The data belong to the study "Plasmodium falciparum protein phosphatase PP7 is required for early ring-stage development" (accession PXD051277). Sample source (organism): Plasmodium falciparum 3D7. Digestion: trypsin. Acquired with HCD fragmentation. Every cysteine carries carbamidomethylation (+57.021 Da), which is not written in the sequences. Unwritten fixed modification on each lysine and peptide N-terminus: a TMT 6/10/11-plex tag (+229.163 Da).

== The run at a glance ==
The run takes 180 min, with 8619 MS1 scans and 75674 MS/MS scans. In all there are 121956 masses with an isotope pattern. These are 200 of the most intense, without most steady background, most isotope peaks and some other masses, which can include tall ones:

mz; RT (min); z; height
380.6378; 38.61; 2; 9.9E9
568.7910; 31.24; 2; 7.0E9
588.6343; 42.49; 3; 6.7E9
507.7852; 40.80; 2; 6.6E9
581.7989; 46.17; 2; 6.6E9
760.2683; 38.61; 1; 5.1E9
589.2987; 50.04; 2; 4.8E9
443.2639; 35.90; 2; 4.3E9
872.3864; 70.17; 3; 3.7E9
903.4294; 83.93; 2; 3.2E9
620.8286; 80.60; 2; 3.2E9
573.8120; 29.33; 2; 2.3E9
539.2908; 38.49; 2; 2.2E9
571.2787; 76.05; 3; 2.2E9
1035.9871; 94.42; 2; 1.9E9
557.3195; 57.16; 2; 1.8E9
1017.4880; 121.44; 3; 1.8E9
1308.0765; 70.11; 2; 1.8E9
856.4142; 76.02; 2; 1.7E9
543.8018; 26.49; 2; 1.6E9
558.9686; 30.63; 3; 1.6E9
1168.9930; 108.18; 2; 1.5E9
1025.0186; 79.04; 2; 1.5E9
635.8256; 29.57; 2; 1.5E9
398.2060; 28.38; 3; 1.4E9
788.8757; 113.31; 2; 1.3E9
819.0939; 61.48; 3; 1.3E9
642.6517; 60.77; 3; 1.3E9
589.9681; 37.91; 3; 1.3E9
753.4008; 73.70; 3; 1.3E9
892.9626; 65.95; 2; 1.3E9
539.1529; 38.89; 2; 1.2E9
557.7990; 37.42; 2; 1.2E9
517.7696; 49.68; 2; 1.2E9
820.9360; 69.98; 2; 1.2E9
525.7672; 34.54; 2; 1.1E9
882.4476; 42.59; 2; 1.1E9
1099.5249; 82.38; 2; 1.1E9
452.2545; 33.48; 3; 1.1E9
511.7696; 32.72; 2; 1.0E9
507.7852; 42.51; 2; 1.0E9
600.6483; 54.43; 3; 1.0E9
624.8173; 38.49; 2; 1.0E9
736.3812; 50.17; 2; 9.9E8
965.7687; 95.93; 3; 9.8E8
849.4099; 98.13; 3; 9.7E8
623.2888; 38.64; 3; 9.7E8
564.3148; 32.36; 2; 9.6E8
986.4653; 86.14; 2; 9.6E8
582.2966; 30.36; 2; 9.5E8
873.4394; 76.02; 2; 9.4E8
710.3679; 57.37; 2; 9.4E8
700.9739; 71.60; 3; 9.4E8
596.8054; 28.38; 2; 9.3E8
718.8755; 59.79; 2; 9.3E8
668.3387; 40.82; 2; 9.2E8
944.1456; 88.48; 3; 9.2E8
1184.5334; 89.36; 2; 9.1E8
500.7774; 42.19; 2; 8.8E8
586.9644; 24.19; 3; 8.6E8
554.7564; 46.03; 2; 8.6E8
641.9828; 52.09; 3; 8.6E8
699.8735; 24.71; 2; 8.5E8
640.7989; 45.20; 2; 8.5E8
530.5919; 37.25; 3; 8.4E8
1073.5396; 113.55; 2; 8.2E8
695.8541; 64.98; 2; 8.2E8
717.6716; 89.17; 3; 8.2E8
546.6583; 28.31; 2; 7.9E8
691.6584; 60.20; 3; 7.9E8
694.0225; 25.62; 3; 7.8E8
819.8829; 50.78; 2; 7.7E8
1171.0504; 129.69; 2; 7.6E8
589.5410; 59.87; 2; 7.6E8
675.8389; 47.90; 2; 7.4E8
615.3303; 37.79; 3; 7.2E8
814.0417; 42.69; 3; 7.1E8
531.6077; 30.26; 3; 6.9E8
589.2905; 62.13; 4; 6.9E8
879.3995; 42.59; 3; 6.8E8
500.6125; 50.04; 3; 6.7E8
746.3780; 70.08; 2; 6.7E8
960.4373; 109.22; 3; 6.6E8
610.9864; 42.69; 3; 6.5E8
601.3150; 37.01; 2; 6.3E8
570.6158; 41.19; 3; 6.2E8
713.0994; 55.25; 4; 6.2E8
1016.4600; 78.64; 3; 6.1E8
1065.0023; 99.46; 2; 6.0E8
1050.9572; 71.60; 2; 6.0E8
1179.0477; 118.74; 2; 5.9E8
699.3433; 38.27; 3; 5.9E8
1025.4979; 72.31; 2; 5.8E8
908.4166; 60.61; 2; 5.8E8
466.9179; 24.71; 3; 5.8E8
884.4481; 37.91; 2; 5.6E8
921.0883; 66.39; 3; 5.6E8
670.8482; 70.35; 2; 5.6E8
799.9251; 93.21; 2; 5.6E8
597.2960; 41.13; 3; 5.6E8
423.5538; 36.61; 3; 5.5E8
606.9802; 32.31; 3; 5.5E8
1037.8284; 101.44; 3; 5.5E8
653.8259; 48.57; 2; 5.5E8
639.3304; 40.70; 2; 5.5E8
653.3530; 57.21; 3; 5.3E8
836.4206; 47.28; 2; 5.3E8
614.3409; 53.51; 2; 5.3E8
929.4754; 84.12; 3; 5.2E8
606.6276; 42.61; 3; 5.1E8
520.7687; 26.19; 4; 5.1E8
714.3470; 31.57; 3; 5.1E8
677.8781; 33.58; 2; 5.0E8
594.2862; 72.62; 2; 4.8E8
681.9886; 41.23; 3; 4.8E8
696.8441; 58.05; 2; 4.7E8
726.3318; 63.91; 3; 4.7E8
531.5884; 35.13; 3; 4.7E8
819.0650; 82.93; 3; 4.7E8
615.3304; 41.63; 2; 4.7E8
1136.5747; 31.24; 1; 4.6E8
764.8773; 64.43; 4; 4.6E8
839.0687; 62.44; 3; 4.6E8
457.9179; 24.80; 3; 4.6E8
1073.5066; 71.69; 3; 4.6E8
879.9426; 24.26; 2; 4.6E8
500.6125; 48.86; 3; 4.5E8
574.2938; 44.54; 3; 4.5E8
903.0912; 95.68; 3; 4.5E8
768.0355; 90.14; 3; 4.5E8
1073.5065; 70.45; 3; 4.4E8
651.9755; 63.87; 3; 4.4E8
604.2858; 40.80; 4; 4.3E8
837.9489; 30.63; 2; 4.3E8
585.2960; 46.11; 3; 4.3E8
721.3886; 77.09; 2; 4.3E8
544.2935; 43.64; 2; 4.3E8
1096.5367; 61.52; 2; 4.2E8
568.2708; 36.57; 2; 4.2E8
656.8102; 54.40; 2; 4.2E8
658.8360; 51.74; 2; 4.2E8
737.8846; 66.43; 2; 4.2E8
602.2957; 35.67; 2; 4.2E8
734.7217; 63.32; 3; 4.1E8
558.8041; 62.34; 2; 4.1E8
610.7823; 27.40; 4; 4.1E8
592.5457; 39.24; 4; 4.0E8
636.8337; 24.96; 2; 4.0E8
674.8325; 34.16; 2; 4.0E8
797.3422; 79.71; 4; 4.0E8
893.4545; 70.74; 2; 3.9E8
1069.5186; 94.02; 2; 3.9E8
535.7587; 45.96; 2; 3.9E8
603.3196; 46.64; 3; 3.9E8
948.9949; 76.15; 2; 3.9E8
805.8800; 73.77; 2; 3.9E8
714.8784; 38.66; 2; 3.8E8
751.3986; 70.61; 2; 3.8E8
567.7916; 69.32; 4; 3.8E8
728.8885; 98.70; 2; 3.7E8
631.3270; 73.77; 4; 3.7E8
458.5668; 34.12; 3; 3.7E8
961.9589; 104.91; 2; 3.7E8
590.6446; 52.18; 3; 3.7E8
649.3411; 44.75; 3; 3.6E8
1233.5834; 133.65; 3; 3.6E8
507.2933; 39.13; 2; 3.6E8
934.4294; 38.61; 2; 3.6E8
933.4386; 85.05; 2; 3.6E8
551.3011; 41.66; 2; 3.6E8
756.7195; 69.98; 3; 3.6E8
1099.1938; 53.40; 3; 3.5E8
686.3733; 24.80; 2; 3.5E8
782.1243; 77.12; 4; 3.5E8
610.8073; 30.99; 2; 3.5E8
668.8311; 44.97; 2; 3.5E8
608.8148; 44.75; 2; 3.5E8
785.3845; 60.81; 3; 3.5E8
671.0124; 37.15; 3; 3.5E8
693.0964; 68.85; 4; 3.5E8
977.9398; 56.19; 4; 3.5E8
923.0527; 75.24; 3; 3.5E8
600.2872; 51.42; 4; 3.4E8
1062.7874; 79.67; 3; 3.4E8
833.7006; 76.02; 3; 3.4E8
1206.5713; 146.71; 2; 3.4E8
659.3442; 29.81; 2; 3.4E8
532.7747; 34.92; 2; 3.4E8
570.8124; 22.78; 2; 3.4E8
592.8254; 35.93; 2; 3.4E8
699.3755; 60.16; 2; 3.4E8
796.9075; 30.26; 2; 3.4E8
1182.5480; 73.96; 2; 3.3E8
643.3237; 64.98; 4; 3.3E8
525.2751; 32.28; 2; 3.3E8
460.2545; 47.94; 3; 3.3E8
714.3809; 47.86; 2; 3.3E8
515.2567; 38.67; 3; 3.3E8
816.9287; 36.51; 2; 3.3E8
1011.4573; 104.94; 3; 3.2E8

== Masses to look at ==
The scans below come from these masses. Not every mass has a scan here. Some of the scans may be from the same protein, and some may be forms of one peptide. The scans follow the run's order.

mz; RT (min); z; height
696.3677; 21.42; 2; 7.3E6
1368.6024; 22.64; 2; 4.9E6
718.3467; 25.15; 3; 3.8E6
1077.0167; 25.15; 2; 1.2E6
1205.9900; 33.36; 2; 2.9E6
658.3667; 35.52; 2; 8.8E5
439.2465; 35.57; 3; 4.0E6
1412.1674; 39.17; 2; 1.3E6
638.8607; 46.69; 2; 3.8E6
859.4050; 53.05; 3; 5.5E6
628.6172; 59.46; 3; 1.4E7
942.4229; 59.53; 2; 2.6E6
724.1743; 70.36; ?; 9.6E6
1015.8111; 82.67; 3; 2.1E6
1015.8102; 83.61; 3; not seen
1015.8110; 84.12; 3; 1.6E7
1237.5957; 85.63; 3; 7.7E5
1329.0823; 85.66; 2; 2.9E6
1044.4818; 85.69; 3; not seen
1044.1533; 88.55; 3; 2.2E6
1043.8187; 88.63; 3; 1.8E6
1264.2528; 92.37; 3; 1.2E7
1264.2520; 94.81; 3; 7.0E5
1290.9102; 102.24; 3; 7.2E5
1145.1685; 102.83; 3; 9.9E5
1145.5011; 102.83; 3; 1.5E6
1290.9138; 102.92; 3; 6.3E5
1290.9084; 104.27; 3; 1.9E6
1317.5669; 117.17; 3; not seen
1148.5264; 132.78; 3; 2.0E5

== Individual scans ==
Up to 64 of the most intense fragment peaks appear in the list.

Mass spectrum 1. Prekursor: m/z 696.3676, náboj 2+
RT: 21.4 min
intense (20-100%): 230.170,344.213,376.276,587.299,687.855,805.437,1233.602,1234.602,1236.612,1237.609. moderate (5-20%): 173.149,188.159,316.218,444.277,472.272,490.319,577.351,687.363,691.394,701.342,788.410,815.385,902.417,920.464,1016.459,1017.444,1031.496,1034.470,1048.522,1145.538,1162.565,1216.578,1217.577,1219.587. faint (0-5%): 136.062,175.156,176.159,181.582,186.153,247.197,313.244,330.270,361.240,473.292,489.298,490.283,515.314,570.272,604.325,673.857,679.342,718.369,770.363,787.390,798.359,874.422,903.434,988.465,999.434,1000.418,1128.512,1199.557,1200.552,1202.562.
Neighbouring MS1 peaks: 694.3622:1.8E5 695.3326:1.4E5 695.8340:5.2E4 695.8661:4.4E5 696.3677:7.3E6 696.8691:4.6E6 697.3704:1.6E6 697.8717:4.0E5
Candidate peptides:
#1 NQDNNSNK - 0.99
Protein: Rhoptry neck protein 2 (PF3D7_1452000, Q8IKV6)
Peak identities: 230.170 is whole tag, 316.218 is a1, 344.213 is b1, 376.276 is y1, 444.277 is a2, 472.272 is b2, 473.292 is y2-NH3, 490.319 is y2, 570.272 is b3-NH3, 577.351 is y3, 587.299 is b3, 687.363 is p-H2O 2+, 687.855 is p-NH3 2+, 691.394 is y4, 701.342 is b4, 787.390 is a5, 788.410 is y5-NH3, 798.359 is b5-NH3, 805.437 is y5, 815.385 is b5, 874.422 is a6, 902.417 is b6, 903.434 is y6-NH3, 920.464 is y6, 988.465 is a7, 999.434 is b7-NH3, 1016.459 is b7, 1031.496 is y7-NH3, 1048.522 is y7

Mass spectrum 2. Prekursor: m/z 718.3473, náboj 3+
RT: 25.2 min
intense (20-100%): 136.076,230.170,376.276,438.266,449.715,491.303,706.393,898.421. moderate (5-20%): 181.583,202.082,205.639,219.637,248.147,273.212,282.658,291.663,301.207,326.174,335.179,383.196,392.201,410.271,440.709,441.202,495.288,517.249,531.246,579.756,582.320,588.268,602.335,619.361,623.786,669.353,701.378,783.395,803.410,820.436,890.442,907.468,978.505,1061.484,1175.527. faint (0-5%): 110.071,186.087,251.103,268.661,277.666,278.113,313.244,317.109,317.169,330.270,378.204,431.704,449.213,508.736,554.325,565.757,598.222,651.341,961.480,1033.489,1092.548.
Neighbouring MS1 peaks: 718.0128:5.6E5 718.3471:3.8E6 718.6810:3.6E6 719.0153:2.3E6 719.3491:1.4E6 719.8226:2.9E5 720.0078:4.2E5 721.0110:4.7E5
Candidate peptides:
#1 AHGSSNDYNASNSQDK - 0.99
Protein: Rhoptry neck protein 2 (PF3D7_1452000, Q8IKV6)
Peak identities: 110.071 is imm(H), 136.076 is imm(Y), 186.087 is internal NA, 202.082 is internal SN, 219.637 is b2 2+, 230.170 is whole tag, 248.147 is b3 2+, 273.212 is a1, 278.113 is internal YN, 282.658 is b4-H2O 2+, 291.663 is b4 2+, 301.207 is b1, 317.109 is internal SND, 326.174 is b5-H2O 2+, 335.179 is b5 2+, 376.276 is y1, 383.196 is b6-H2O 2+, 392.201 is b6 2+, 410.271 is a2, 438.266 is b2, 440.709 is b7-H2O 2+, 441.202 is b7-NH3 2+, 449.715 is b7 2+, 491.303 is y2, 495.288 is b3, 531.246 is b8 2+, 554.325 is a4, 579.756 is b9-NH3 2+, 582.320 is b4, 588.268 is b9 2+, 602.335 is y3-NH3, 619.361 is y3, 623.786 is b10 2+, 651.341 is b5-H2O, 669.353 is b5, 706.393 is y4, 783.395 is b6, 803.410 is y5-NH3, 820.436 is y5, 890.442 is y6-NH3, 898.421 is b7, 907.468 is y6, 961.480 is y7-NH3, 978.505 is y7, 1033.489 is a8, 1061.484 is b8, 1092.548 is y8, 1175.527 is b9

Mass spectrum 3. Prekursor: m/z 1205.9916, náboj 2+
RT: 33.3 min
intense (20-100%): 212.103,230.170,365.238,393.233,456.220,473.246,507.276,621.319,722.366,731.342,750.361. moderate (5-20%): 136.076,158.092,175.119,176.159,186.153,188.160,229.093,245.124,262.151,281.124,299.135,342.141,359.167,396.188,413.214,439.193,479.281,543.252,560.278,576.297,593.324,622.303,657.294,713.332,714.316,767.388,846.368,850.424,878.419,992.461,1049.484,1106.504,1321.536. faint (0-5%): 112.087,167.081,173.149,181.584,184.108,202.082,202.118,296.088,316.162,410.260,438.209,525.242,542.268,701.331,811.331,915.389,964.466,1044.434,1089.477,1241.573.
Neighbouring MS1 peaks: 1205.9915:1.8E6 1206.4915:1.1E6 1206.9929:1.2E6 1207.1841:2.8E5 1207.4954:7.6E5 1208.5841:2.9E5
Candidate peptides:
#1 YNNEQNGGYES[Phospho]DGNSPNSR - 0.99
Protein: Rhoptry neck protein 2 (PF3D7_1452000, Q8IKV6)
Peak identities: 112.087 is imm(R-NH3), 136.076 is imm(Y), 158.092 is y1-NH3, 175.119 is y1, 184.108 is internal PN-CO, 202.082 is internal NS, 212.103 is internal PN, 229.093 is internal NN, 230.170 is whole tag, 245.124 is y2-NH3, 262.151 is y2, 281.124 is internal NSP-H2O, 299.135 is internal NSP, 359.167 is y3-NH3, 365.238 is a1, 393.233 is b1, 456.220 is y4-NH3, 473.246 is y4, 479.281 is a2, 507.276 is b2, 542.268 is y5-H2O, 543.252 is y5-NH3, 560.278 is y5, 593.324 is a3, 621.319 is b3, 657.294 is y6-NH3, 713.332 is y7-H2O, 714.316 is y7-NH3, 722.366 is a4, 731.342 is y7, 750.361 is b4, 846.368 is y8, 850.424 is a5, 878.419 is b5, 915.389 is y9-H3PO4, 964.466 is a6, 992.461 is b6, 1044.434 is y10-H3PO4, 1049.484 is b7, 1089.477 is b8-NH3, 1106.504 is b8, 1321.536 is y13-H3PO4

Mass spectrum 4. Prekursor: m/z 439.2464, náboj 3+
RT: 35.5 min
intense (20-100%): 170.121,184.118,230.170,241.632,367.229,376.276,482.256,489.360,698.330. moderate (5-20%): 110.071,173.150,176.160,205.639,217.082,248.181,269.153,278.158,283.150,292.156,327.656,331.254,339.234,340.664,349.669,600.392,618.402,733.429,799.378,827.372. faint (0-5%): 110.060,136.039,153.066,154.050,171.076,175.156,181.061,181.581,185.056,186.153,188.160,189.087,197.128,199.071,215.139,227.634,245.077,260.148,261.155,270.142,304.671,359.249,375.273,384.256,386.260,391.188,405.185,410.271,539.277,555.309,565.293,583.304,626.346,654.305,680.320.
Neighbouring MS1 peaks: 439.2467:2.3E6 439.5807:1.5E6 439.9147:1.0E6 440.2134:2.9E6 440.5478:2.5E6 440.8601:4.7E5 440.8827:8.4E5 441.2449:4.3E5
Candidate peptides:
#1 HDTDELK - 0.99
Protein: Rhoptry neck protein 2 (PF3D7_1452000, Q8IKV6)
Peak identities: 110.071 is imm(H), 184.118 is b1 2+, 189.087 is internal DT-CO, 199.071 is internal DT-H2O, 217.082 is internal DT, 230.170 is whole tag, 241.632 is b2 2+, 245.077 is internal DE, 283.150 is b3-H2O 2+, 292.156 is b3 2+, 339.234 is a1, 340.664 is b4-H2O 2+, 349.669 is b4 2+, 359.249 is y1-NH3, 367.229 is b1, 376.276 is y1, 405.185 is b5-H2O 2+, 482.256 is b2, 489.360 is y2, 555.309 is a3, 565.293 is b3-H2O, 583.304 is b3, 600.392 is y3-H2O, 618.402 is y3, 680.320 is b4-H2O, 698.330 is b4, 733.429 is y4, 799.378 is a5, 827.372 is b5

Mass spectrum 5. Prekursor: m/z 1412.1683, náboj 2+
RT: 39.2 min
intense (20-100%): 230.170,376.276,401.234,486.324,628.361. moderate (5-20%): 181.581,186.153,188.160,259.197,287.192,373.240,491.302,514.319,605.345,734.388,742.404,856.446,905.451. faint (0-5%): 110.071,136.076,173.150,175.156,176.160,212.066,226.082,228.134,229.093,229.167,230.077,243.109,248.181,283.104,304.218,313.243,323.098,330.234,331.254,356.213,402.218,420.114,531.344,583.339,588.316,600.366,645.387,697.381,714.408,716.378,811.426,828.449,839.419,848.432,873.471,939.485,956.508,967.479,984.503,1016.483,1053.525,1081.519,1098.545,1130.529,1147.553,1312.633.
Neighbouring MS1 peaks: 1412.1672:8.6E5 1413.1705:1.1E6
Candidate peptides:
#1 GNLNNNQNVDNSYNQGNENDK - 0.99
Protein: Rhoptry neck protein 2 (PF3D7_1452000, Q8IKV6)
Peak identities: 136.076 is imm(Y), 228.134 is internal NL, 229.093 is internal NN, 230.077 is internal DN, 230.170 is whole tag, 243.109 is internal NQ, 259.197 is a1, 287.192 is b1, 373.240 is a2, 376.276 is y1, 401.234 is b2, 486.324 is a3, 491.302 is y2, 514.319 is b3, 588.316 is y3-NH3, 600.366 is a4, 605.345 is y3, 628.361 is b4, 714.408 is a5, 716.378 is y4-H2O, 734.388 is y4, 742.404 is b5, 828.449 is a6, 839.419 is b6-NH3, 848.432 is y5, 856.446 is b6, 905.451 is y6, 956.508 is a7, 967.479 is b7-NH3, 984.503 is b7, 1016.483 is y7-NH3, 1081.519 is b8-NH3, 1098.545 is b8, 1130.529 is y8-NH3, 1147.553 is y8, 1312.633 is b10

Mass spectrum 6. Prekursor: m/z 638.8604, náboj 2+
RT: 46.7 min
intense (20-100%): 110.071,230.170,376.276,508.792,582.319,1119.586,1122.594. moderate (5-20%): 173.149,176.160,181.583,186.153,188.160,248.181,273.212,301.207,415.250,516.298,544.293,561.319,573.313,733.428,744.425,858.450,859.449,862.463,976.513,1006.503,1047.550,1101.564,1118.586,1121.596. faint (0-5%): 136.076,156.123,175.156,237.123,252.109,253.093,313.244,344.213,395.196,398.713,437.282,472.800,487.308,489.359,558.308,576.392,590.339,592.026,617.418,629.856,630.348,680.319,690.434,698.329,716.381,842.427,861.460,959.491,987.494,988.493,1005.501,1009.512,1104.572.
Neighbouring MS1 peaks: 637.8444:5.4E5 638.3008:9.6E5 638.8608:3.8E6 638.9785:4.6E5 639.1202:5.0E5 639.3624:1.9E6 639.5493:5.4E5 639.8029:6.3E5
Candidate peptides:
#1 ANEIEDK - 0.65
#2 ANEKDEL - 0.20
Protein: Rhoptry neck protein 2 (PF3D7_1452000, Q8IKV6), if the peptide is right
Peak identities for the first candidate: 230.170 is whole tag, 273.212 is a1, 301.207 is b1, 376.276 is y1, 415.250 is b2, 516.298 is a3, 544.293 is b3, 629.856 is p-H2O 2+, 630.348 is p-NH3 2+, 733.428 is y4, 959.491 is y6-NH3, 976.513 is y6

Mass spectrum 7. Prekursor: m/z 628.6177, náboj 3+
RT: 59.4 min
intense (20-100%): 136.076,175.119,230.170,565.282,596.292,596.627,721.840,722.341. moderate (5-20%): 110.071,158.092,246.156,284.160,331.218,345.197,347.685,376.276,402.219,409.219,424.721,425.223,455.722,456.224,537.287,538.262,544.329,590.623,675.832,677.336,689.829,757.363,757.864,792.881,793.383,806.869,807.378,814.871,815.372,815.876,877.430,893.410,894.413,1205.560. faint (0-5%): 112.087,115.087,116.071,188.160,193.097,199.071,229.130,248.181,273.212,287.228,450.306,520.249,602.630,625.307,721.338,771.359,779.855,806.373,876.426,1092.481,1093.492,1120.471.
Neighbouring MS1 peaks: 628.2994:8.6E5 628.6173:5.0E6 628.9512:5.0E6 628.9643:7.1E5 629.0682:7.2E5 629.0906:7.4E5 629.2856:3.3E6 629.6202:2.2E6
Candidate peptides:
#1 DGYLS[Phospho]ESEREYAR - 0.99
Protein: Rhoptry neck protein 2 (PF3D7_1452000, Q8IKV6)
Peak identities: 112.087 is imm(R-NH3), 136.076 is imm(Y), 158.092 is y1-NH3, 175.119 is y1, 229.130 is y2-NH3, 230.170 is whole tag, 246.156 is y2, 345.197 is b1, 347.685 is y5 2+, 402.219 is b2, 409.219 is y3, 455.722 is y7 2+, 520.249 is y8 2+, 537.287 is a3, 538.262 is y4, 565.282 is b3, 677.336 is y5-NH3, 721.338 is y12-H3PO4 2+, 806.373 is y6-NH3, 876.426 is b6-H3PO4, 893.410 is y7-NH3

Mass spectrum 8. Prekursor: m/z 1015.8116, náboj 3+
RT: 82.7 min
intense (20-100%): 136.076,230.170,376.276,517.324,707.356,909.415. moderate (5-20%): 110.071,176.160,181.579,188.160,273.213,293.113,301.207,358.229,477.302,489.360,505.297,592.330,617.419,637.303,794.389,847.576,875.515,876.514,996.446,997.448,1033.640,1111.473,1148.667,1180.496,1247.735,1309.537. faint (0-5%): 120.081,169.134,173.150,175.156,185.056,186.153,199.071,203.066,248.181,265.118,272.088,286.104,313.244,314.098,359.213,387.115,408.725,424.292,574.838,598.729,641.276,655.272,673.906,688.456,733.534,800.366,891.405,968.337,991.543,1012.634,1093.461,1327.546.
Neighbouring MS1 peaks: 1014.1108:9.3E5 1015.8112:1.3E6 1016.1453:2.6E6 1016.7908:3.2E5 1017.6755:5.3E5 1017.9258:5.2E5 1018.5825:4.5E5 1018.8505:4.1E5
Candidate peptides:
#1 AGFSDSDSDS[Phospho]EYEVVDGENKK - 0.65
#2 AGFSDSDSDSEY[Phospho]EVVDGENKK - 0.30
Protein: Rhoptry neck protein 2 (PF3D7_1452000, Q8IKV6)
Peak identities for the first candidate: 120.081 is imm(F), 136.076 is imm(Y), 185.056 is internal SD-H2O, 203.066 is internal SD, 230.170 is whole tag, 265.118 is internal EY-CO, 273.213 is a1, 293.113 is internal EY, 301.207 is b1, 358.229 is b2, 376.276 is y1, 424.292 is y3 2+, 477.302 is a3, 505.297 is b3, 517.324 is y5 2+, 574.838 is y6 2+, 592.330 is b4, 673.906 is y8 2+, 707.356 is b5, 733.534 is y2, 794.389 is b6, 847.576 is y3, 891.405 is b7-H2O, 909.415 is b7, 996.446 is b8, 997.448 is b8 M+1, 1033.640 is y5, 1093.461 is b9-H2O, 1111.473 is b9, 1148.667 is y6, 1180.496 is b10-H3PO4, 1247.735 is y7, 1309.537 is b11-H3PO4

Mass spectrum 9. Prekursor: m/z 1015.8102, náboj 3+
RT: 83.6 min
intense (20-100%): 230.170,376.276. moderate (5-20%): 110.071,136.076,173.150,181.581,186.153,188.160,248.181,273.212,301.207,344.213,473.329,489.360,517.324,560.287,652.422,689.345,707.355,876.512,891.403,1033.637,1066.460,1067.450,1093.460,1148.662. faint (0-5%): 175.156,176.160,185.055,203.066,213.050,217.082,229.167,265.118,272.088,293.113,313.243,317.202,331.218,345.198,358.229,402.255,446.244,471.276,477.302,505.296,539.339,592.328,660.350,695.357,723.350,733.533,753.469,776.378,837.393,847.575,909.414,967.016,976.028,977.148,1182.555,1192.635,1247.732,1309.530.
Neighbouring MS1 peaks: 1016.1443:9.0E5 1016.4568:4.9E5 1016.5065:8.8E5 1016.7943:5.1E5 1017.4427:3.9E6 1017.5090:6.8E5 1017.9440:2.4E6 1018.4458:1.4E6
Candidate peptides:
#1 AGFSDSDS[Phospho]DSEYEVVDGENKK - 0.60
#2 AGFSDSDSDS[Phospho]EYEVVDGENKK - 0.15
#3 AGFSDS[Phospho]DSDSEYEVVDGENKK - 0.15
#4 AGFSDSDSDSEY[Phospho]EVVDGENKK - 0.05
Protein: Rhoptry neck protein 2 (PF3D7_1452000, Q8IKV6)
Peak identities for the first candidate: 136.076 is imm(Y), 230.170 is whole tag, 273.212 is a1, 301.207 is b1, 358.229 is b2, 376.276 is y1, 477.302 is a3, 505.296 is b3, 517.324 is y5 2+, 592.328 is b4, 689.345 is b5-H2O, 707.355 is b5, 733.533 is y2, 776.378 is b6-H2O, 847.575 is y3, 891.403 is b7-H2O, 909.414 is b7, 1033.637 is y5, 1093.460 is b9-H3PO4, 1148.662 is y6, 1247.732 is y7, 1309.530 is b11-H3PO4

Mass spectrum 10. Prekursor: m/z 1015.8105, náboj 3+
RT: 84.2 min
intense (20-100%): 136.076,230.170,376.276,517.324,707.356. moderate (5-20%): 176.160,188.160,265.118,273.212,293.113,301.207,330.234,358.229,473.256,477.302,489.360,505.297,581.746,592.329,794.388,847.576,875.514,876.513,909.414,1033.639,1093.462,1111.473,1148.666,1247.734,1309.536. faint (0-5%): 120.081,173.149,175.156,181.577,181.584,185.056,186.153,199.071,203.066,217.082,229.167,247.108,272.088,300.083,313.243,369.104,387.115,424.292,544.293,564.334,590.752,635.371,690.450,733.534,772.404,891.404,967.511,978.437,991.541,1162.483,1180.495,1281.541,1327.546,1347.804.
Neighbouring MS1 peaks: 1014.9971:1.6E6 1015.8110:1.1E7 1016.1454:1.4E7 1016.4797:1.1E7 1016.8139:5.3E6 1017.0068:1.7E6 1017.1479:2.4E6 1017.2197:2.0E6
Candidate peptides:
#1 AGFSDSDSDSEY[Phospho]EVVDGENKK - 0.45
#2 AGFSDSDSDS[Phospho]EYEVVDGENKK - 0.45
#3 AGFSDSDS[Phospho]DSEYEVVDGENKK - 0.05
Protein: Rhoptry neck protein 2 (PF3D7_1452000, Q8IKV6)
Peak identities for the first candidate: 120.081 is imm(F), 136.076 is imm(Y), 185.056 is internal SD-H2O, 199.071 is internal SE-H2O, 203.066 is internal SD, 217.082 is internal SE, 230.170 is whole tag, 273.212 is a1, 301.207 is b1, 330.234 is a2, 358.229 is b2, 376.276 is y1, 424.292 is y3 2+, 477.302 is a3, 505.297 is b3, 517.324 is y5 2+, 564.334 is a4, 592.329 is b4, 707.356 is b5, 733.534 is y2, 794.388 is b6, 847.576 is y3, 891.404 is b7-H2O, 909.414 is b7, 978.437 is b8-H2O, 1033.639 is y5, 1093.462 is b9-H2O, 1111.473 is b9, 1148.666 is y6, 1180.495 is b10-H2O, 1247.734 is y7, 1309.536 is b11-H2O, 1327.546 is b11

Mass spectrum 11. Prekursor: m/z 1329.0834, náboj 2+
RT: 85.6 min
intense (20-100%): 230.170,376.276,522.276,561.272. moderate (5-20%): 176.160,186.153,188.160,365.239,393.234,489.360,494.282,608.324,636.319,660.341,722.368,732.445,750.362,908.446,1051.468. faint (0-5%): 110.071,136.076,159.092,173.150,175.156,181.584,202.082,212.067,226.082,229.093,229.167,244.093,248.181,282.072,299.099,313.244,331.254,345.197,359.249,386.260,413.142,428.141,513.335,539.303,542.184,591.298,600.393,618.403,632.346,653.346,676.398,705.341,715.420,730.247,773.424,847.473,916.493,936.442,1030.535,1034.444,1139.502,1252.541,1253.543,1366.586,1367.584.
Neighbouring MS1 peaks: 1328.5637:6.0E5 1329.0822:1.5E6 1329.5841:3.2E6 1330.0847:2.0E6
Candidate peptides:
#1 YENNWDSNNYNS[Phospho]DNEIK - 0.95
Protein: Rhoptry neck protein 2 (PF3D7_1452000, Q8IKV6)
Peak identities: 136.076 is imm(Y), 159.092 is imm(W), 202.082 is internal SN, 226.082 is internal EN-H2O, 229.093 is internal NN, 230.170 is whole tag, 244.093 is internal EN, 359.249 is y1-NH3, 365.239 is a1, 376.276 is y1, 393.234 is b1, 489.360 is y2, 494.282 is a2, 522.276 is b2, 600.393 is y3-H2O, 608.324 is a3, 618.403 is y3, 636.319 is b3, 715.420 is y4-NH3, 722.368 is a4, 732.445 is y4, 750.362 is b4, 847.473 is y5, 908.446 is a5, 916.493 is y6-H3PO4, 936.442 is b5, 1030.535 is y7-H3PO4, 1034.444 is b6-NH3, 1051.468 is b6, 1252.541 is b8, 1253.543 is b8 M+1, 1366.586 is b9, 1367.584 is b9 M+1

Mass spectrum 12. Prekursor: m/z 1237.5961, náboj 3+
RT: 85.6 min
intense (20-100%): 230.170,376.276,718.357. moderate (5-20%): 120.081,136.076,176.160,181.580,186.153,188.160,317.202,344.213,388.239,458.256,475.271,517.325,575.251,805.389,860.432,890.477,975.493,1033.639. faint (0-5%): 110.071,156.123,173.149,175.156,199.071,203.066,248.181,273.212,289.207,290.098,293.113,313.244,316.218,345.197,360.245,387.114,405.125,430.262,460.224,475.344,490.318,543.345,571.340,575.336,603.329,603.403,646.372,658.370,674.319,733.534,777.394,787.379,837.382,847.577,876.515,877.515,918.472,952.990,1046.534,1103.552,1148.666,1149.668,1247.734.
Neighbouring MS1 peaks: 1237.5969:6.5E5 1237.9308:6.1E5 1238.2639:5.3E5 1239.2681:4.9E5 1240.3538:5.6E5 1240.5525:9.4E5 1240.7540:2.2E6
Candidate peptides:
#1 SASQDSLGAGFSDSDSDSEYEVVDGENKK - 0.99
Protein: Rhoptry neck protein 2 (PF3D7_1452000, Q8IKV6)
Peak identities: 120.081 is imm(F), 136.076 is imm(Y), 230.170 is whole tag, 289.207 is a1, 290.098 is internal SDS, 317.202 is b1, 360.245 is a2, 376.276 is y1, 388.239 is b2, 405.125 is internal SDSD, 475.271 is b3, 517.325 is y5 2+, 575.336 is a4, 603.329 is b4, 658.370 is internal GENK, 718.357 is b5, 733.534 is y2, 777.394 is a6, 787.379 is b6-H2O, 805.389 is b6, 847.577 is y3, 890.477 is a7, 918.472 is b7, 975.493 is b8, 1033.639 is y5, 1046.534 is b9, 1103.552 is b10, 1148.666 is y6, 1247.734 is y7

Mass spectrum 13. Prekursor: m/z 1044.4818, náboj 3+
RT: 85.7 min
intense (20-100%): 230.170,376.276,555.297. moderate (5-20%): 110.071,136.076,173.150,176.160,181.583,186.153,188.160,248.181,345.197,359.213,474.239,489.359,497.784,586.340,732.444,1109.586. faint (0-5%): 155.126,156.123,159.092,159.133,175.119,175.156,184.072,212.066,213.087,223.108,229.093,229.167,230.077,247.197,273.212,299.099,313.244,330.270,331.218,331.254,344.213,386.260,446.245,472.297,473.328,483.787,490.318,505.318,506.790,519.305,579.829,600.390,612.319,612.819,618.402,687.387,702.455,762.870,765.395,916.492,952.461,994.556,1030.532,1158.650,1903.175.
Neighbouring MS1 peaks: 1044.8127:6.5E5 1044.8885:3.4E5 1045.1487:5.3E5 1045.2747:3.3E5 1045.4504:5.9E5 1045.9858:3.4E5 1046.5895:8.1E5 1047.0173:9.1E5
Candidate peptides:
#1 DKYEN[Deamidated]NWDS[Phospho]NNYNSDNEIK at M+1 - 0.90
Protein: Rhoptry neck protein 2 (PF3D7_1452000, Q8IKV6)
Peak identities: 136.076 is imm(Y), 159.092 is imm(W), 230.170 is whole tag, 345.197 is b1, 376.276 is y1, 489.359 is y2, 497.784 is b4 2+, 555.297 is b5 2+, 600.390 is y3-H2O, 612.319 is b6 2+, 612.819 is b6 2+ M+1, 618.402 is y3, 702.455 is b2, 732.444 is y4, 762.870 is b8 2+, 765.395 is internal KYEN[Deamidated], 916.492 is y6-H2O, 994.556 is b4, 1030.532 is y7-H2O, 1109.586 is b5

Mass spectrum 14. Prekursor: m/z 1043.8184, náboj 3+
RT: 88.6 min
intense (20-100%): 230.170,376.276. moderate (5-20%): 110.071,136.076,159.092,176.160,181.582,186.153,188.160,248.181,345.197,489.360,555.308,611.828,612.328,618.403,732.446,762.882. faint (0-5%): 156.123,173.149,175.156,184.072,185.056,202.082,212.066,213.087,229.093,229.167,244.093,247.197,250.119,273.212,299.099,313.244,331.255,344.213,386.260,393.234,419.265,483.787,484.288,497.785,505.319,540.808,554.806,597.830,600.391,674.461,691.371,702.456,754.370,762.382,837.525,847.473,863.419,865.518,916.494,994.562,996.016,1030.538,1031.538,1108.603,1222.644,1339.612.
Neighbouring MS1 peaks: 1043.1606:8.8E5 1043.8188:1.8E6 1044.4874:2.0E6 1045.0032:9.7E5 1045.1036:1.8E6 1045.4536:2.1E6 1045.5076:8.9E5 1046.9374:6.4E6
Against scan 11, the neutral mass is about 472.28 Da heavier. Shared peaks include scan 11's y1, y2, y3, y4 and y5. Moved by the same mass: that scan's b1 to 865.518 (b3 here), b2 to 994.562 (b4 here), b3 to 1108.603 (b5 here), b4 to 1222.644 (b6 here).
Candidate peptides:
#1 DKYENNWDSNNYNS[Phospho]DNEIK - 0.90
#2 DKYENNWDS[Phospho]NNYNSDNEIK - 0.05
Protein: Rhoptry neck protein 2 (PF3D7_1452000, Q8IKV6)
Peak identities for the first candidate: 136.076 is imm(Y), 159.092 is imm(W), 230.170 is whole tag, 345.197 is b1, 376.276 is y1, 489.360 is y2, 497.785 is b4 2+, 554.806 is b5 2+, 555.308 is b5 2+ M+1, 600.391 is y3-H2O, 611.828 is b6 2+, 612.328 is b6 2+ M+1, 618.403 is y3, 674.461 is a2, 702.456 is b2, 732.446 is y4, 762.382 is b8 2+, 762.882 is b8 2+ M+1, 837.525 is a3, 847.473 is y5, 865.518 is b3, 916.494 is y6-H3PO4, 994.562 is b4, 1030.538 is y7-H3PO4, 1108.603 is b5, 1222.644 is b6

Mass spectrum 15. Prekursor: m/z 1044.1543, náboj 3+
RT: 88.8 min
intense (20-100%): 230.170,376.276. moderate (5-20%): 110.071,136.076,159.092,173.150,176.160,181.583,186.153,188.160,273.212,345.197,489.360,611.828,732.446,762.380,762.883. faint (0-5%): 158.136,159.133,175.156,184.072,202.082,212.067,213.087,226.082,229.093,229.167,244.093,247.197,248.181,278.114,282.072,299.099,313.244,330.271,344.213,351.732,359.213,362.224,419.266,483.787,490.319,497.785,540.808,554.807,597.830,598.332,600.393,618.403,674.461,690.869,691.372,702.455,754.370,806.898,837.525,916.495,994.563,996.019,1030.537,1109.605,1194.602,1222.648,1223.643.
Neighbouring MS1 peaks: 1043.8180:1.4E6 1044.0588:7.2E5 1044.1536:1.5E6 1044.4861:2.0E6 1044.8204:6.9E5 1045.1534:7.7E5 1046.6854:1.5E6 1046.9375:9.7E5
Candidate peptides:
#1 DKYENNWDSNNYNS[Phospho]DNEIK at M+1 - 0.95
Protein: Rhoptry neck protein 2 (PF3D7_1452000, Q8IKV6)
Peak identities: 136.076 is imm(Y), 159.092 is imm(W), 230.170 is whole tag, 345.197 is b1, 351.732 is b2 2+, 376.276 is y1, 489.360 is y2, 497.785 is b4 2+, 554.807 is b5 2+, 600.393 is y3-H2O, 611.828 is b6 2+, 618.403 is y3, 674.461 is a2, 702.455 is b2, 732.446 is y4, 762.380 is b8 2+, 762.883 is b8 2+ M+1, 837.525 is a3, 916.495 is y6-H3PO4, 994.563 is b4, 1030.537 is y7-H3PO4, 1222.648 is b6, 1223.643 is b6 M+1

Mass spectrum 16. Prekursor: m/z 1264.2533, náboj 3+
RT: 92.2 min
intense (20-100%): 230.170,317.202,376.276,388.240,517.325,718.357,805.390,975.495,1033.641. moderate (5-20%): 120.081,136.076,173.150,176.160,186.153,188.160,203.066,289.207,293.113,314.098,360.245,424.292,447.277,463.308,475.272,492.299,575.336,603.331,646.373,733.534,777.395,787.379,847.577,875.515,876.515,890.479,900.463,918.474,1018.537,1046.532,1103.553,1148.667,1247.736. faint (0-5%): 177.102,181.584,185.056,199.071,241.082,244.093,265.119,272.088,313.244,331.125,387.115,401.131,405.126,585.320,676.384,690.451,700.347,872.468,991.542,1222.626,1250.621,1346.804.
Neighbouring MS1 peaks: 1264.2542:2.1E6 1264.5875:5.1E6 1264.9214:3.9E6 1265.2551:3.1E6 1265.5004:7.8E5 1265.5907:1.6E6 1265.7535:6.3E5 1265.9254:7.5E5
Candidate peptides:
#1 SASQDSLGAGFS[Phospho]DSDSDSEYEVVDGENKK - 0.25
#2 SASQDSLGAGFSDS[Phospho]DSDSEYEVVDGENKK - 0.20
#3 SASQDSLGAGFSDSDS[Phospho]DSEYEVVDGENKK - 0.20
#4 SASQDSLGAGFSDSDSDS[Phospho]EYEVVDGENKK - 0.20
Protein: Rhoptry neck protein 2 (PF3D7_1452000, Q8IKV6), if the peptide is right
Peak identities for the first candidate: 120.081 is imm(F), 136.076 is imm(Y), 185.056 is internal DS-H2O, 203.066 is internal DS, 230.170 is whole tag, 244.093 is internal QD, 265.119 is internal EY-CO, 289.207 is a1, 293.113 is internal EY, 317.202 is b1, 331.125 is internal SQD, 360.245 is a2, 376.276 is y1, 388.240 is b2, 405.126 is internal DSDS, 424.292 is y3 2+, 447.277 is a3, 475.272 is b3, 517.325 is y5 2+, 575.336 is a4, 585.320 is b4-H2O, 603.331 is b4, 700.347 is b5-H2O, 718.357 is b5, 733.534 is y2, 777.395 is a6, 787.379 is b6-H2O, 805.390 is b6, 847.577 is y3, 890.479 is a7, 900.463 is b7-H2O, 918.474 is b7, 975.495 is b8, 1018.537 is a9, 1033.641 is y5, 1046.532 is b9, 1103.553 is b10, 1148.667 is y6, 1222.626 is a11, 1247.736 is y7, 1250.621 is b11, 1346.804 is y8

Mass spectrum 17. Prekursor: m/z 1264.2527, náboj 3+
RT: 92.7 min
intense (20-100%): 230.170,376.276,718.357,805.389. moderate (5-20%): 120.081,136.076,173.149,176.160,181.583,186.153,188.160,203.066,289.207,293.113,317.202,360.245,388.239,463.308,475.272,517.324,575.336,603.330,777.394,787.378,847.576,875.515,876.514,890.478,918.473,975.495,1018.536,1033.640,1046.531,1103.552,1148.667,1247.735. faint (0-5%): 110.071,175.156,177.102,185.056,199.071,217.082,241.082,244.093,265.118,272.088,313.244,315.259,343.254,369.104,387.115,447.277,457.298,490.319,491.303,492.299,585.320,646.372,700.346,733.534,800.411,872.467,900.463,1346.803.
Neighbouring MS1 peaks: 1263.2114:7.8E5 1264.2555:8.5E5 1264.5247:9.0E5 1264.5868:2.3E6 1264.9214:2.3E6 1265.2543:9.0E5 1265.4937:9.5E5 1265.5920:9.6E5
Candidate peptides:
#1 SASQDSLGAGFS[Phospho]DSDSDSEYEVVDGENKK - 0.25
#2 SASQDSLGAGFSDSDSDSEY[Phospho]EVVDGENKK - 0.20
#3 SASQDSLGAGFSDS[Phospho]DSDSEYEVVDGENKK - 0.20
#4 SASQDSLGAGFSDSDS[Phospho]DSEYEVVDGENKK - 0.20
Protein: Rhoptry neck protein 2 (PF3D7_1452000, Q8IKV6), if the peptide is right
Peak identities for the first candidate: 120.081 is imm(F), 136.076 is imm(Y), 185.056 is internal DS-H2O, 199.071 is internal SE-H2O, 203.066 is internal DS, 217.082 is internal SE, 230.170 is whole tag, 244.093 is internal QD, 265.118 is internal EY-CO, 289.207 is a1, 293.113 is internal EY, 317.202 is b1, 360.245 is a2, 376.276 is y1, 388.239 is b2, 447.277 is a3, 475.272 is b3, 517.324 is y5 2+, 575.336 is a4, 585.320 is b4-H2O, 603.330 is b4, 700.346 is b5-H2O, 718.357 is b5, 733.534 is y2, 777.394 is a6, 787.378 is b6-H2O, 805.389 is b6, 847.576 is y3, 890.478 is a7, 900.463 is b7-H2O, 918.473 is b7, 975.495 is b8, 1018.536 is a9, 1033.640 is y5, 1046.531 is b9, 1103.552 is b10, 1148.667 is y6, 1247.735 is y7, 1346.803 is y8

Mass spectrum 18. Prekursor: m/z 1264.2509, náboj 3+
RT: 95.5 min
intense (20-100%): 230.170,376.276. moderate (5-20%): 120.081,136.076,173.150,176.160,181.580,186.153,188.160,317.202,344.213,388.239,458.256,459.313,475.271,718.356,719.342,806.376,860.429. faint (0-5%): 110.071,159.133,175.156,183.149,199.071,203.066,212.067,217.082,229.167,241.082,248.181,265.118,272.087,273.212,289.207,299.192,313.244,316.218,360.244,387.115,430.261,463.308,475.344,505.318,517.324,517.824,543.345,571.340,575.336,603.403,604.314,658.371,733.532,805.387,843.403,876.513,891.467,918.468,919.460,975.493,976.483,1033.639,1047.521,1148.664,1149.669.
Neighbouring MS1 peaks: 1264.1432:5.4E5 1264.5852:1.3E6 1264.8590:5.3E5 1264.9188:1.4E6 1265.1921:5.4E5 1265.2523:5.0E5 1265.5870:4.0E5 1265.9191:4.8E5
Candidate peptides:
#1 SASQDSLGAGFS[Phospho]DSDSDSEYEVVDGENKK - 0.20
#2 SASQDSLGAGFSDS[Phospho]DSDSEYEVVDGENKK - 0.20
#3 SASQDSLGAGFSDSDS[Phospho]DSEYEVVDGENKK - 0.20
#4 SASQDSLGAGFSDSDSDS[Phospho]EYEVVDGENKK - 0.15
Protein: Rhoptry neck protein 2 (PF3D7_1452000, Q8IKV6), if the peptide is right
Peak identities for the first candidate: 120.081 is imm(F), 136.076 is imm(Y), 230.170 is whole tag, 289.207 is a1, 317.202 is b1, 360.244 is a2, 376.276 is y1, 388.239 is b2, 475.271 is b3, 517.324 is y5 2+, 517.824 is y5 2+ M+1, 658.371 is internal GENK, 718.356 is b5, 733.532 is y2, 805.387 is b6, 918.468 is b7, 975.493 is b8, 1033.639 is y5, 1148.664 is y6, 1149.669 is y6 M+1

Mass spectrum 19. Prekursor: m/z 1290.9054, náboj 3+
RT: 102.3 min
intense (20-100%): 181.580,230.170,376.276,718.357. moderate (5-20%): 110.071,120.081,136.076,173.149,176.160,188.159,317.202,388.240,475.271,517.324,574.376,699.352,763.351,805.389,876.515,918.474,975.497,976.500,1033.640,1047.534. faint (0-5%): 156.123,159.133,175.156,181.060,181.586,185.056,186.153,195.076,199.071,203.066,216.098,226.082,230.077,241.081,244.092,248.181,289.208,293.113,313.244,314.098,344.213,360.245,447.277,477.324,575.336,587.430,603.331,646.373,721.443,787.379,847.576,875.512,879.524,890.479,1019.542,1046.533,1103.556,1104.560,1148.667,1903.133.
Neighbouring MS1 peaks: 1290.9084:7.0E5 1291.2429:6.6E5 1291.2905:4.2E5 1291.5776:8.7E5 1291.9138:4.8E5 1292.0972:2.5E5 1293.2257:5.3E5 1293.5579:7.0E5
Candidate peptides:
#1 SASQDSLGAGFSDSDS[Phospho]DS[Phospho]EYEVVDGENKK - 0.25
#2 SASQDSLGAGFS[Phospho]DSDSDS[Phospho]EYEVVDGENKK - 0.20
#3 SASQDSLGAGFSDS[Phospho]DSDS[Phospho]EYEVVDGENKK - 0.15
#4 SASQDSLGAGFS[Phospho]DS[Phospho]DSDSEYEVVDGENKK - 0.05
Protein: Rhoptry neck protein 2 (PF3D7_1452000, Q8IKV6), if the peptide is right
Peak identities for the first candidate: 120.081 is imm(F), 136.076 is imm(Y), 230.170 is whole tag, 289.208 is a1, 317.202 is b1, 360.245 is a2, 376.276 is y1, 388.240 is b2, 447.277 is a3, 475.271 is b3, 517.324 is y5 2+, 575.336 is a4, 603.331 is b4, 718.357 is b5, 787.379 is b6-H2O, 805.389 is b6, 847.576 is y3, 890.479 is a7, 918.474 is b7, 975.497 is b8, 976.500 is y13-H3PO4 2+, 1033.640 is y5, 1046.533 is b9, 1103.556 is b10, 1104.560 is b10 M+1, 1148.667 is y6

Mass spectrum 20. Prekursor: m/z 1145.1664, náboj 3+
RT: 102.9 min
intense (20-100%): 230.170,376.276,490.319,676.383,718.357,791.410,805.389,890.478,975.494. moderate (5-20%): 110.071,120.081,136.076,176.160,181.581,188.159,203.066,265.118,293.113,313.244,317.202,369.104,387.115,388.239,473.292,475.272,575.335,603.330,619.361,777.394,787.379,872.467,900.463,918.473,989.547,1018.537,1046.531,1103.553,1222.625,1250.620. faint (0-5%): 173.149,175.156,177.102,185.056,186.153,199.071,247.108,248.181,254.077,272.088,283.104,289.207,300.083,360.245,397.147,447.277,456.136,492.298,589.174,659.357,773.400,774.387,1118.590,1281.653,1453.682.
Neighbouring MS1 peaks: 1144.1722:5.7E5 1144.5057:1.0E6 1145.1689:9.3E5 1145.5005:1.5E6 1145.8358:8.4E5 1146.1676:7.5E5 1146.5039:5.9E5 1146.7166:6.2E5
Candidate peptides:
#1 SASQDSLGAGFSDSDS[Phospho]DSEYEVVDGENK - 0.25
#2 SASQDSLGAGFSDS[Phospho]DSDSEYEVVDGENK - 0.25
#3 SASQDSLGAGFS[Phospho]DSDSDSEYEVVDGENK - 0.25
#4 SASQDSLGAGFSDSDSDS[Phospho]EYEVVDGENK - 0.25
Protein: Rhoptry neck protein 2 (PF3D7_1452000, Q8IKV6)
Peak identities for the first candidate: 120.081 is imm(F), 136.076 is imm(Y), 185.056 is internal DS-H2O, 203.066 is internal DS, 230.170 is whole tag, 265.118 is internal EY-CO, 289.207 is a1, 293.113 is internal EY, 317.202 is b1, 360.245 is a2, 376.276 is y1, 388.239 is b2, 447.277 is a3, 473.292 is y2-NH3, 475.272 is b3, 490.319 is y2, 575.335 is a4, 603.330 is b4, 619.361 is y3, 659.357 is y4-NH3, 676.383 is y4, 718.357 is b5, 773.400 is y5-H2O, 774.387 is y5-NH3, 777.394 is a6, 787.379 is b6-H2O, 791.410 is y5, 805.389 is b6, 872.467 is y6-H2O, 890.478 is y6, 900.463 is b7-H2O, 918.473 is b7, 975.494 is b8, 989.547 is y7, 1018.537 is a9, 1046.531 is b9, 1103.553 is b10, 1118.590 is y8, 1222.625 is a11, 1250.620 is b11, 1281.653 is y9

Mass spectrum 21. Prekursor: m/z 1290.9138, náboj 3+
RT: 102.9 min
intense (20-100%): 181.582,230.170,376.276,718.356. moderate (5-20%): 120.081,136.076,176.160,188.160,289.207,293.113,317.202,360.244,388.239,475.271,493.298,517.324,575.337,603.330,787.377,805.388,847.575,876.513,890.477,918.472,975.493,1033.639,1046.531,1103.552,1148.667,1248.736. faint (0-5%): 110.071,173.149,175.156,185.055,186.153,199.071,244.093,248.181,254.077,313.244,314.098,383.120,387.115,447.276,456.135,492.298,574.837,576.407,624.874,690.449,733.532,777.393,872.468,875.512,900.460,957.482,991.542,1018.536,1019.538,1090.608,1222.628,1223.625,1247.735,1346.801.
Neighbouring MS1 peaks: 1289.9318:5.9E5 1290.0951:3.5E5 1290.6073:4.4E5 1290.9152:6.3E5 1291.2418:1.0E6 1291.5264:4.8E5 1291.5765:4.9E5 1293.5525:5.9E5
Candidate peptides:
#1 SASQDSLGAGFS[Phospho]DS[Phospho]DSDSEYEVVDGENKK - 0.15
#2 SASQDSLGAGFS[Phospho]DSDS[Phospho]DSEYEVVDGENKK - 0.15
#3 SASQDSLGAGFS[Phospho]DSDSDS[Phospho]EYEVVDGENKK - 0.10
#4 SASQDSLGAGFSDS[Phospho]DS[Phospho]DSEYEVVDGENKK - 0.10
Protein: Rhoptry neck protein 2 (PF3D7_1452000, Q8IKV6), if the peptide is right
Peak identities for the first candidate: 120.081 is imm(F), 136.076 is imm(Y), 230.170 is whole tag, 244.093 is internal QD, 289.207 is a1, 293.113 is internal EY, 317.202 is b1, 360.244 is a2, 376.276 is y1, 388.239 is b2, 447.276 is a3, 475.271 is b3, 517.324 is y5 2+, 574.837 is y6 2+, 575.337 is a4, 603.330 is b4, 718.356 is b5, 733.532 is y2, 777.393 is a6, 787.377 is b6-H2O, 805.388 is b6, 847.575 is y3, 890.477 is a7, 900.460 is b7-H2O, 918.472 is b7, 957.482 is b8-H2O, 975.493 is b8, 1018.536 is a9, 1019.538 is a9 M+1, 1033.639 is y5, 1046.531 is b9, 1103.552 is b10, 1148.667 is y6, 1247.735 is y7, 1248.736 is y7 M+1, 1346.801 is y8

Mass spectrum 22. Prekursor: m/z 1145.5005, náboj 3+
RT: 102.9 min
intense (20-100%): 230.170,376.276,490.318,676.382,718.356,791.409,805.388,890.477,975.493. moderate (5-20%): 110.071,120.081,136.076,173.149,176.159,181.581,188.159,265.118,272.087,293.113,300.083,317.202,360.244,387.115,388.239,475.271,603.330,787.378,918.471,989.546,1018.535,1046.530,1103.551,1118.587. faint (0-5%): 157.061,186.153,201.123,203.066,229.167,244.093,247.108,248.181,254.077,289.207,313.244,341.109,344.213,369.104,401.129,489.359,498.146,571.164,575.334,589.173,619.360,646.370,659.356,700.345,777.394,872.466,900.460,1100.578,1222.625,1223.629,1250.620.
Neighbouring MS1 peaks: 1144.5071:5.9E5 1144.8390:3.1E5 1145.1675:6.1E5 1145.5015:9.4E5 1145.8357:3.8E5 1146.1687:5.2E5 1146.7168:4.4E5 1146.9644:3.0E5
Candidate peptides:
#1 SASQDSLGAGFSDSDSDS[Phospho]EYEVVDGENK at M+1 - 0.25
#2 SASQDSLGAGFSDSDS[Phospho]DSEYEVVDGENK at M+1 - 0.25
#3 SASQDSLGAGFSDS[Phospho]DSDSEYEVVDGENK at M+1 - 0.20
#4 SASQDSLGAGFS[Phospho]DSDSDSEYEVVDGENK at M+1 - 0.20
Protein: Rhoptry neck protein 2 (PF3D7_1452000, Q8IKV6)
Peak identities for the first candidate: 120.081 is imm(F), 136.076 is imm(Y), 201.123 is internal SL, 203.066 is internal DS, 230.170 is whole tag, 244.093 is internal QD, 265.118 is internal EY-CO, 289.207 is a1, 293.113 is internal EY, 317.202 is b1, 360.244 is a2, 376.276 is y1, 388.239 is b2, 475.271 is b3, 490.318 is y2, 575.334 is a4, 603.330 is b4, 619.360 is y3, 659.356 is y4-NH3, 676.382 is y4, 700.345 is b5-H2O, 718.356 is b5, 777.394 is a6, 787.378 is b6-H2O, 791.409 is y5, 805.388 is b6, 872.466 is y6-H2O, 890.477 is y6, 900.460 is b7-H2O, 918.471 is b7, 975.493 is b8, 989.546 is y7, 1018.535 is a9, 1046.530 is b9, 1100.578 is y8-H2O, 1103.551 is b10, 1118.587 is y8, 1222.625 is a11, 1223.629 is a11 M+1, 1250.620 is b11

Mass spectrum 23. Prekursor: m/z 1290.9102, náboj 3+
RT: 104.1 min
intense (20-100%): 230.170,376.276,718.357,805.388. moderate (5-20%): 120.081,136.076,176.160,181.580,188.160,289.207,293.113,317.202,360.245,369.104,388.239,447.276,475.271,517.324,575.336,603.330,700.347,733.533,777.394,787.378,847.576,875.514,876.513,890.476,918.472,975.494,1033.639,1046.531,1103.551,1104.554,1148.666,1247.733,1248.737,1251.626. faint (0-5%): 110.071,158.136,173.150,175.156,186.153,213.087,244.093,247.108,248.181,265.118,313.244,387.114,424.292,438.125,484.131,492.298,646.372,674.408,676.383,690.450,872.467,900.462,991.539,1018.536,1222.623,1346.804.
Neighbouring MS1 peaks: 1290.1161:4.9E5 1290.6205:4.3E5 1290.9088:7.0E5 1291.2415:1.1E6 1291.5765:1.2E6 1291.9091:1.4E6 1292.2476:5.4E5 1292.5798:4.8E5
Candidate peptides:
#1 SASQDSLGAGFS[Phospho]DS[Phospho]DSDSEYEVVDGENKK - 0.15
#2 SASQDSLGAGFS[Phospho]DSDS[Phospho]DSEYEVVDGENKK - 0.15
#3 SASQDSLGAGFS[Phospho]DSDSDS[Phospho]EYEVVDGENKK - 0.10
#4 SASQDSLGAGFSDS[Phospho]DS[Phospho]DSEYEVVDGENKK - 0.10
Protein: Rhoptry neck protein 2 (PF3D7_1452000, Q8IKV6), if the peptide is right
Peak identities for the first candidate: 120.081 is imm(F), 136.076 is imm(Y), 230.170 is whole tag, 244.093 is internal QD, 265.118 is internal EY-CO, 289.207 is a1, 293.113 is internal EY, 317.202 is b1, 360.245 is a2, 376.276 is y1, 388.239 is b2, 424.292 is y3 2+, 447.276 is a3, 475.271 is b3, 517.324 is y5 2+, 575.336 is a4, 603.330 is b4, 700.347 is b5-H2O, 718.357 is b5, 733.533 is y2, 777.394 is a6, 787.378 is b6-H2O, 805.388 is b6, 847.576 is y3, 890.476 is a7, 900.462 is b7-H2O, 918.472 is b7, 975.494 is b8, 1018.536 is a9, 1033.639 is y5, 1046.531 is b9, 1103.551 is b10, 1104.554 is b10 M+1, 1148.666 is y6, 1247.733 is y7, 1248.737 is y7 M+1, 1346.804 is y8

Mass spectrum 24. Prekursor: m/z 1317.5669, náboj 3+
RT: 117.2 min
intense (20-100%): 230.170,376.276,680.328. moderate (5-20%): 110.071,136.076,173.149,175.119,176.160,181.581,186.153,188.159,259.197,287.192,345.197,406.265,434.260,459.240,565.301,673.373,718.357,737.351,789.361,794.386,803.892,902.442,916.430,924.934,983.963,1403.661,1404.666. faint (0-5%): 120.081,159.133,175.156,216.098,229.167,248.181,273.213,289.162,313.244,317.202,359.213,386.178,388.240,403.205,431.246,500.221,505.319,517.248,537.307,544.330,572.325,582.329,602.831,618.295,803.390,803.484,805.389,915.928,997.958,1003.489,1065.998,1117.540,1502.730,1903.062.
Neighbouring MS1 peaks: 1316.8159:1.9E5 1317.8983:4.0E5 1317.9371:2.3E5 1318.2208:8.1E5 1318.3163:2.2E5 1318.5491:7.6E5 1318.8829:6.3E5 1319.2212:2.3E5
Candidate peptides: none found

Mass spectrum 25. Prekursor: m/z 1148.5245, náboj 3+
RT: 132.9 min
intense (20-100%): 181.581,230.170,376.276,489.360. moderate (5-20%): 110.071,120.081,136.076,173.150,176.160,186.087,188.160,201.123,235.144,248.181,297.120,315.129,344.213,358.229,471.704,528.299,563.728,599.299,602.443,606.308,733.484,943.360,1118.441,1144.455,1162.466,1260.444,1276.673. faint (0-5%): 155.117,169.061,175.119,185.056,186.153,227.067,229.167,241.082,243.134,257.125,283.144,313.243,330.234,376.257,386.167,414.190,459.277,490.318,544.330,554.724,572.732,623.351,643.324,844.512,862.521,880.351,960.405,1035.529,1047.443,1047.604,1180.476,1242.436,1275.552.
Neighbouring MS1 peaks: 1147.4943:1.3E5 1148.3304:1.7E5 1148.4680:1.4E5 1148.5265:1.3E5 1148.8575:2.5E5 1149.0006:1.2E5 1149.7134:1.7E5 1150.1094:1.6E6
Candidate peptides:
#1 QTS[Phospho]DSDDSDIEANAFYVDNGQEMLIK - 0.75
#2 QTSDS[Phospho]DDSDIEANAFYVDNGQEMLIK - 0.20
Protein: Rhoptry neck protein 2 (PF3D7_1452000, Q8IKV6)
Peak identities for the first candidate: 120.081 is imm(F), 136.076 is imm(Y), 186.087 is internal AN, 230.170 is whole tag, 243.134 is internal IE, 257.125 is internal ANA, 297.120 is internal EAN-H2O, 315.129 is internal EAN, 330.234 is a1, 358.229 is b1, 376.276 is y1, 386.167 is internal EANA, 459.277 is b2, 489.360 is y2, 528.299 is b3-H3PO4, 602.443 is y3, 643.324 is b4-H3PO4, 733.484 is y4, 844.512 is y5-H2O, 862.521 is y5, 943.360 is b6, 960.405 is b7-H3PO4, 1047.443 is b8-H3PO4, 1047.604 is y7, 1162.466 is b9-H3PO4, 1242.436 is b9-H2O, 1260.444 is b9, 1275.552 is b10-H3PO4, 1276.673 is y9

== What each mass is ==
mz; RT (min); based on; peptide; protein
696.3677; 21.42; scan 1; NQDNNSNK; Rhoptry neck protein 2 (Q8IKV6)
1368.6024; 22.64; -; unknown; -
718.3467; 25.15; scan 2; AHGSSNDYNASNSQDK; Rhoptry neck protein 2 (Q8IKV6)
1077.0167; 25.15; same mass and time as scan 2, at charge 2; AHGSSNDYNASNSQDK; Rhoptry neck protein 2 (Q8IKV6)
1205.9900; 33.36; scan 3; YNNEQNGGYES[Phospho]DGNSPNSR; Rhoptry neck protein 2 (Q8IKV6)
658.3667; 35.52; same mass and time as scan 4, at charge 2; HDTDELK; Rhoptry neck protein 2 (Q8IKV6)
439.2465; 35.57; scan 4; HDTDELK; Rhoptry neck protein 2 (Q8IKV6)
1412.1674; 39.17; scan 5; GNLNNNQNVDNSYNQGNENDK; Rhoptry neck protein 2 (Q8IKV6)
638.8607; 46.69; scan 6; ANEIEDK (uncertain); Rhoptry neck protein 2 (Q8IKV6), if the peptide is right
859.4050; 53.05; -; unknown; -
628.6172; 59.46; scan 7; DGYLS[Phospho]ESEREYAR; Rhoptry neck protein 2 (Q8IKV6)
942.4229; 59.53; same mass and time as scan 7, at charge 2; DGYLS[Phospho]ESEREYAR; Rhoptry neck protein 2 (Q8IKV6)
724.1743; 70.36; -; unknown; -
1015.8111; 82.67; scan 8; AGFSDSDSDS[Phospho]EYEVVDGENKK (site uncertain); Rhoptry neck protein 2 (Q8IKV6)
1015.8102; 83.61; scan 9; AGFSDSDS[Phospho]DSEYEVVDGENKK (site uncertain); Rhoptry neck protein 2 (Q8IKV6)
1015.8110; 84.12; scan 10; AGFSDSDSDSEY[Phospho]EVVDGENKK (site uncertain); Rhoptry neck protein 2 (Q8IKV6)
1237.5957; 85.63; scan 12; SASQDSLGAGFSDSDSDSEYEVVDGENKK; Rhoptry neck protein 2 (Q8IKV6)
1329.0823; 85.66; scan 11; YENNWDSNNYNS[Phospho]DNEIK; Rhoptry neck protein 2 (Q8IKV6)
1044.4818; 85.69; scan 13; DKYEN[Deamidated]NWDS[Phospho]NNYNSDNEIK at M+1; Rhoptry neck protein 2 (Q8IKV6)
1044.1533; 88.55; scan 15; DKYENNWDSNNYNS[Phospho]DNEIK at M+1; Rhoptry neck protein 2 (Q8IKV6)
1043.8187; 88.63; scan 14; DKYENNWDSNNYNS[Phospho]DNEIK (site uncertain); Rhoptry neck protein 2 (Q8IKV6)
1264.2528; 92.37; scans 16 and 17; SASQDSLGAGFS[Phospho]DSDSDSEYEVVDGENKK (only a guess); Rhoptry neck protein 2 (Q8IKV6), if the peptide is right
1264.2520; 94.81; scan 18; SASQDSLGAGFS[Phospho]DSDSDSEYEVVDGENKK (only a guess); Rhoptry neck protein 2 (Q8IKV6), if the peptide is right
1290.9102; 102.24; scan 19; SASQDSLGAGFSDSDS[Phospho]DS[Phospho]EYEVVDGENKK (only a guess); Rhoptry neck protein 2 (Q8IKV6), if the peptide is right
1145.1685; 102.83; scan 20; SASQDSLGAGFSDSDS[Phospho]DSEYEVVDGENK (site uncertain); Rhoptry neck protein 2 (Q8IKV6)
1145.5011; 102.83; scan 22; SASQDSLGAGFSDSDSDS[Phospho]EYEVVDGENK at M+1 (site uncertain); Rhoptry neck protein 2 (Q8IKV6)
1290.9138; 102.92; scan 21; SASQDSLGAGFS[Phospho]DS[Phospho]DSDSEYEVVDGENKK (only a guess); Rhoptry neck protein 2 (Q8IKV6), if the peptide is right
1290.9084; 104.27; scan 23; SASQDSLGAGFS[Phospho]DS[Phospho]DSDSEYEVVDGENKK (only a guess); Rhoptry neck protein 2 (Q8IKV6), if the peptide is right
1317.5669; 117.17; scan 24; unknown; -
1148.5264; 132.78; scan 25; QTS[Phospho]DSDDSDIEANAFYVDNGQEMLIK (site uncertain); Rhoptry neck protein 2 (Q8IKV6)

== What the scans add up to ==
- Scans 1, 2, 3, 4, 5, 7, 8, 9, 10, 11, 12, 13, 14, 15, 20, 22 and 25: 12 peptides of Rhoptry neck protein 2 (PF3D7_1452000, Q8IKV6). These scans cover residues 29-35, 111-126, 230-256, 358-378, 764-792, 804-835 and 868-893 of its 2189 residues. Scans 6, 16, 17, 18, 19, 21 and 23 may belong here too.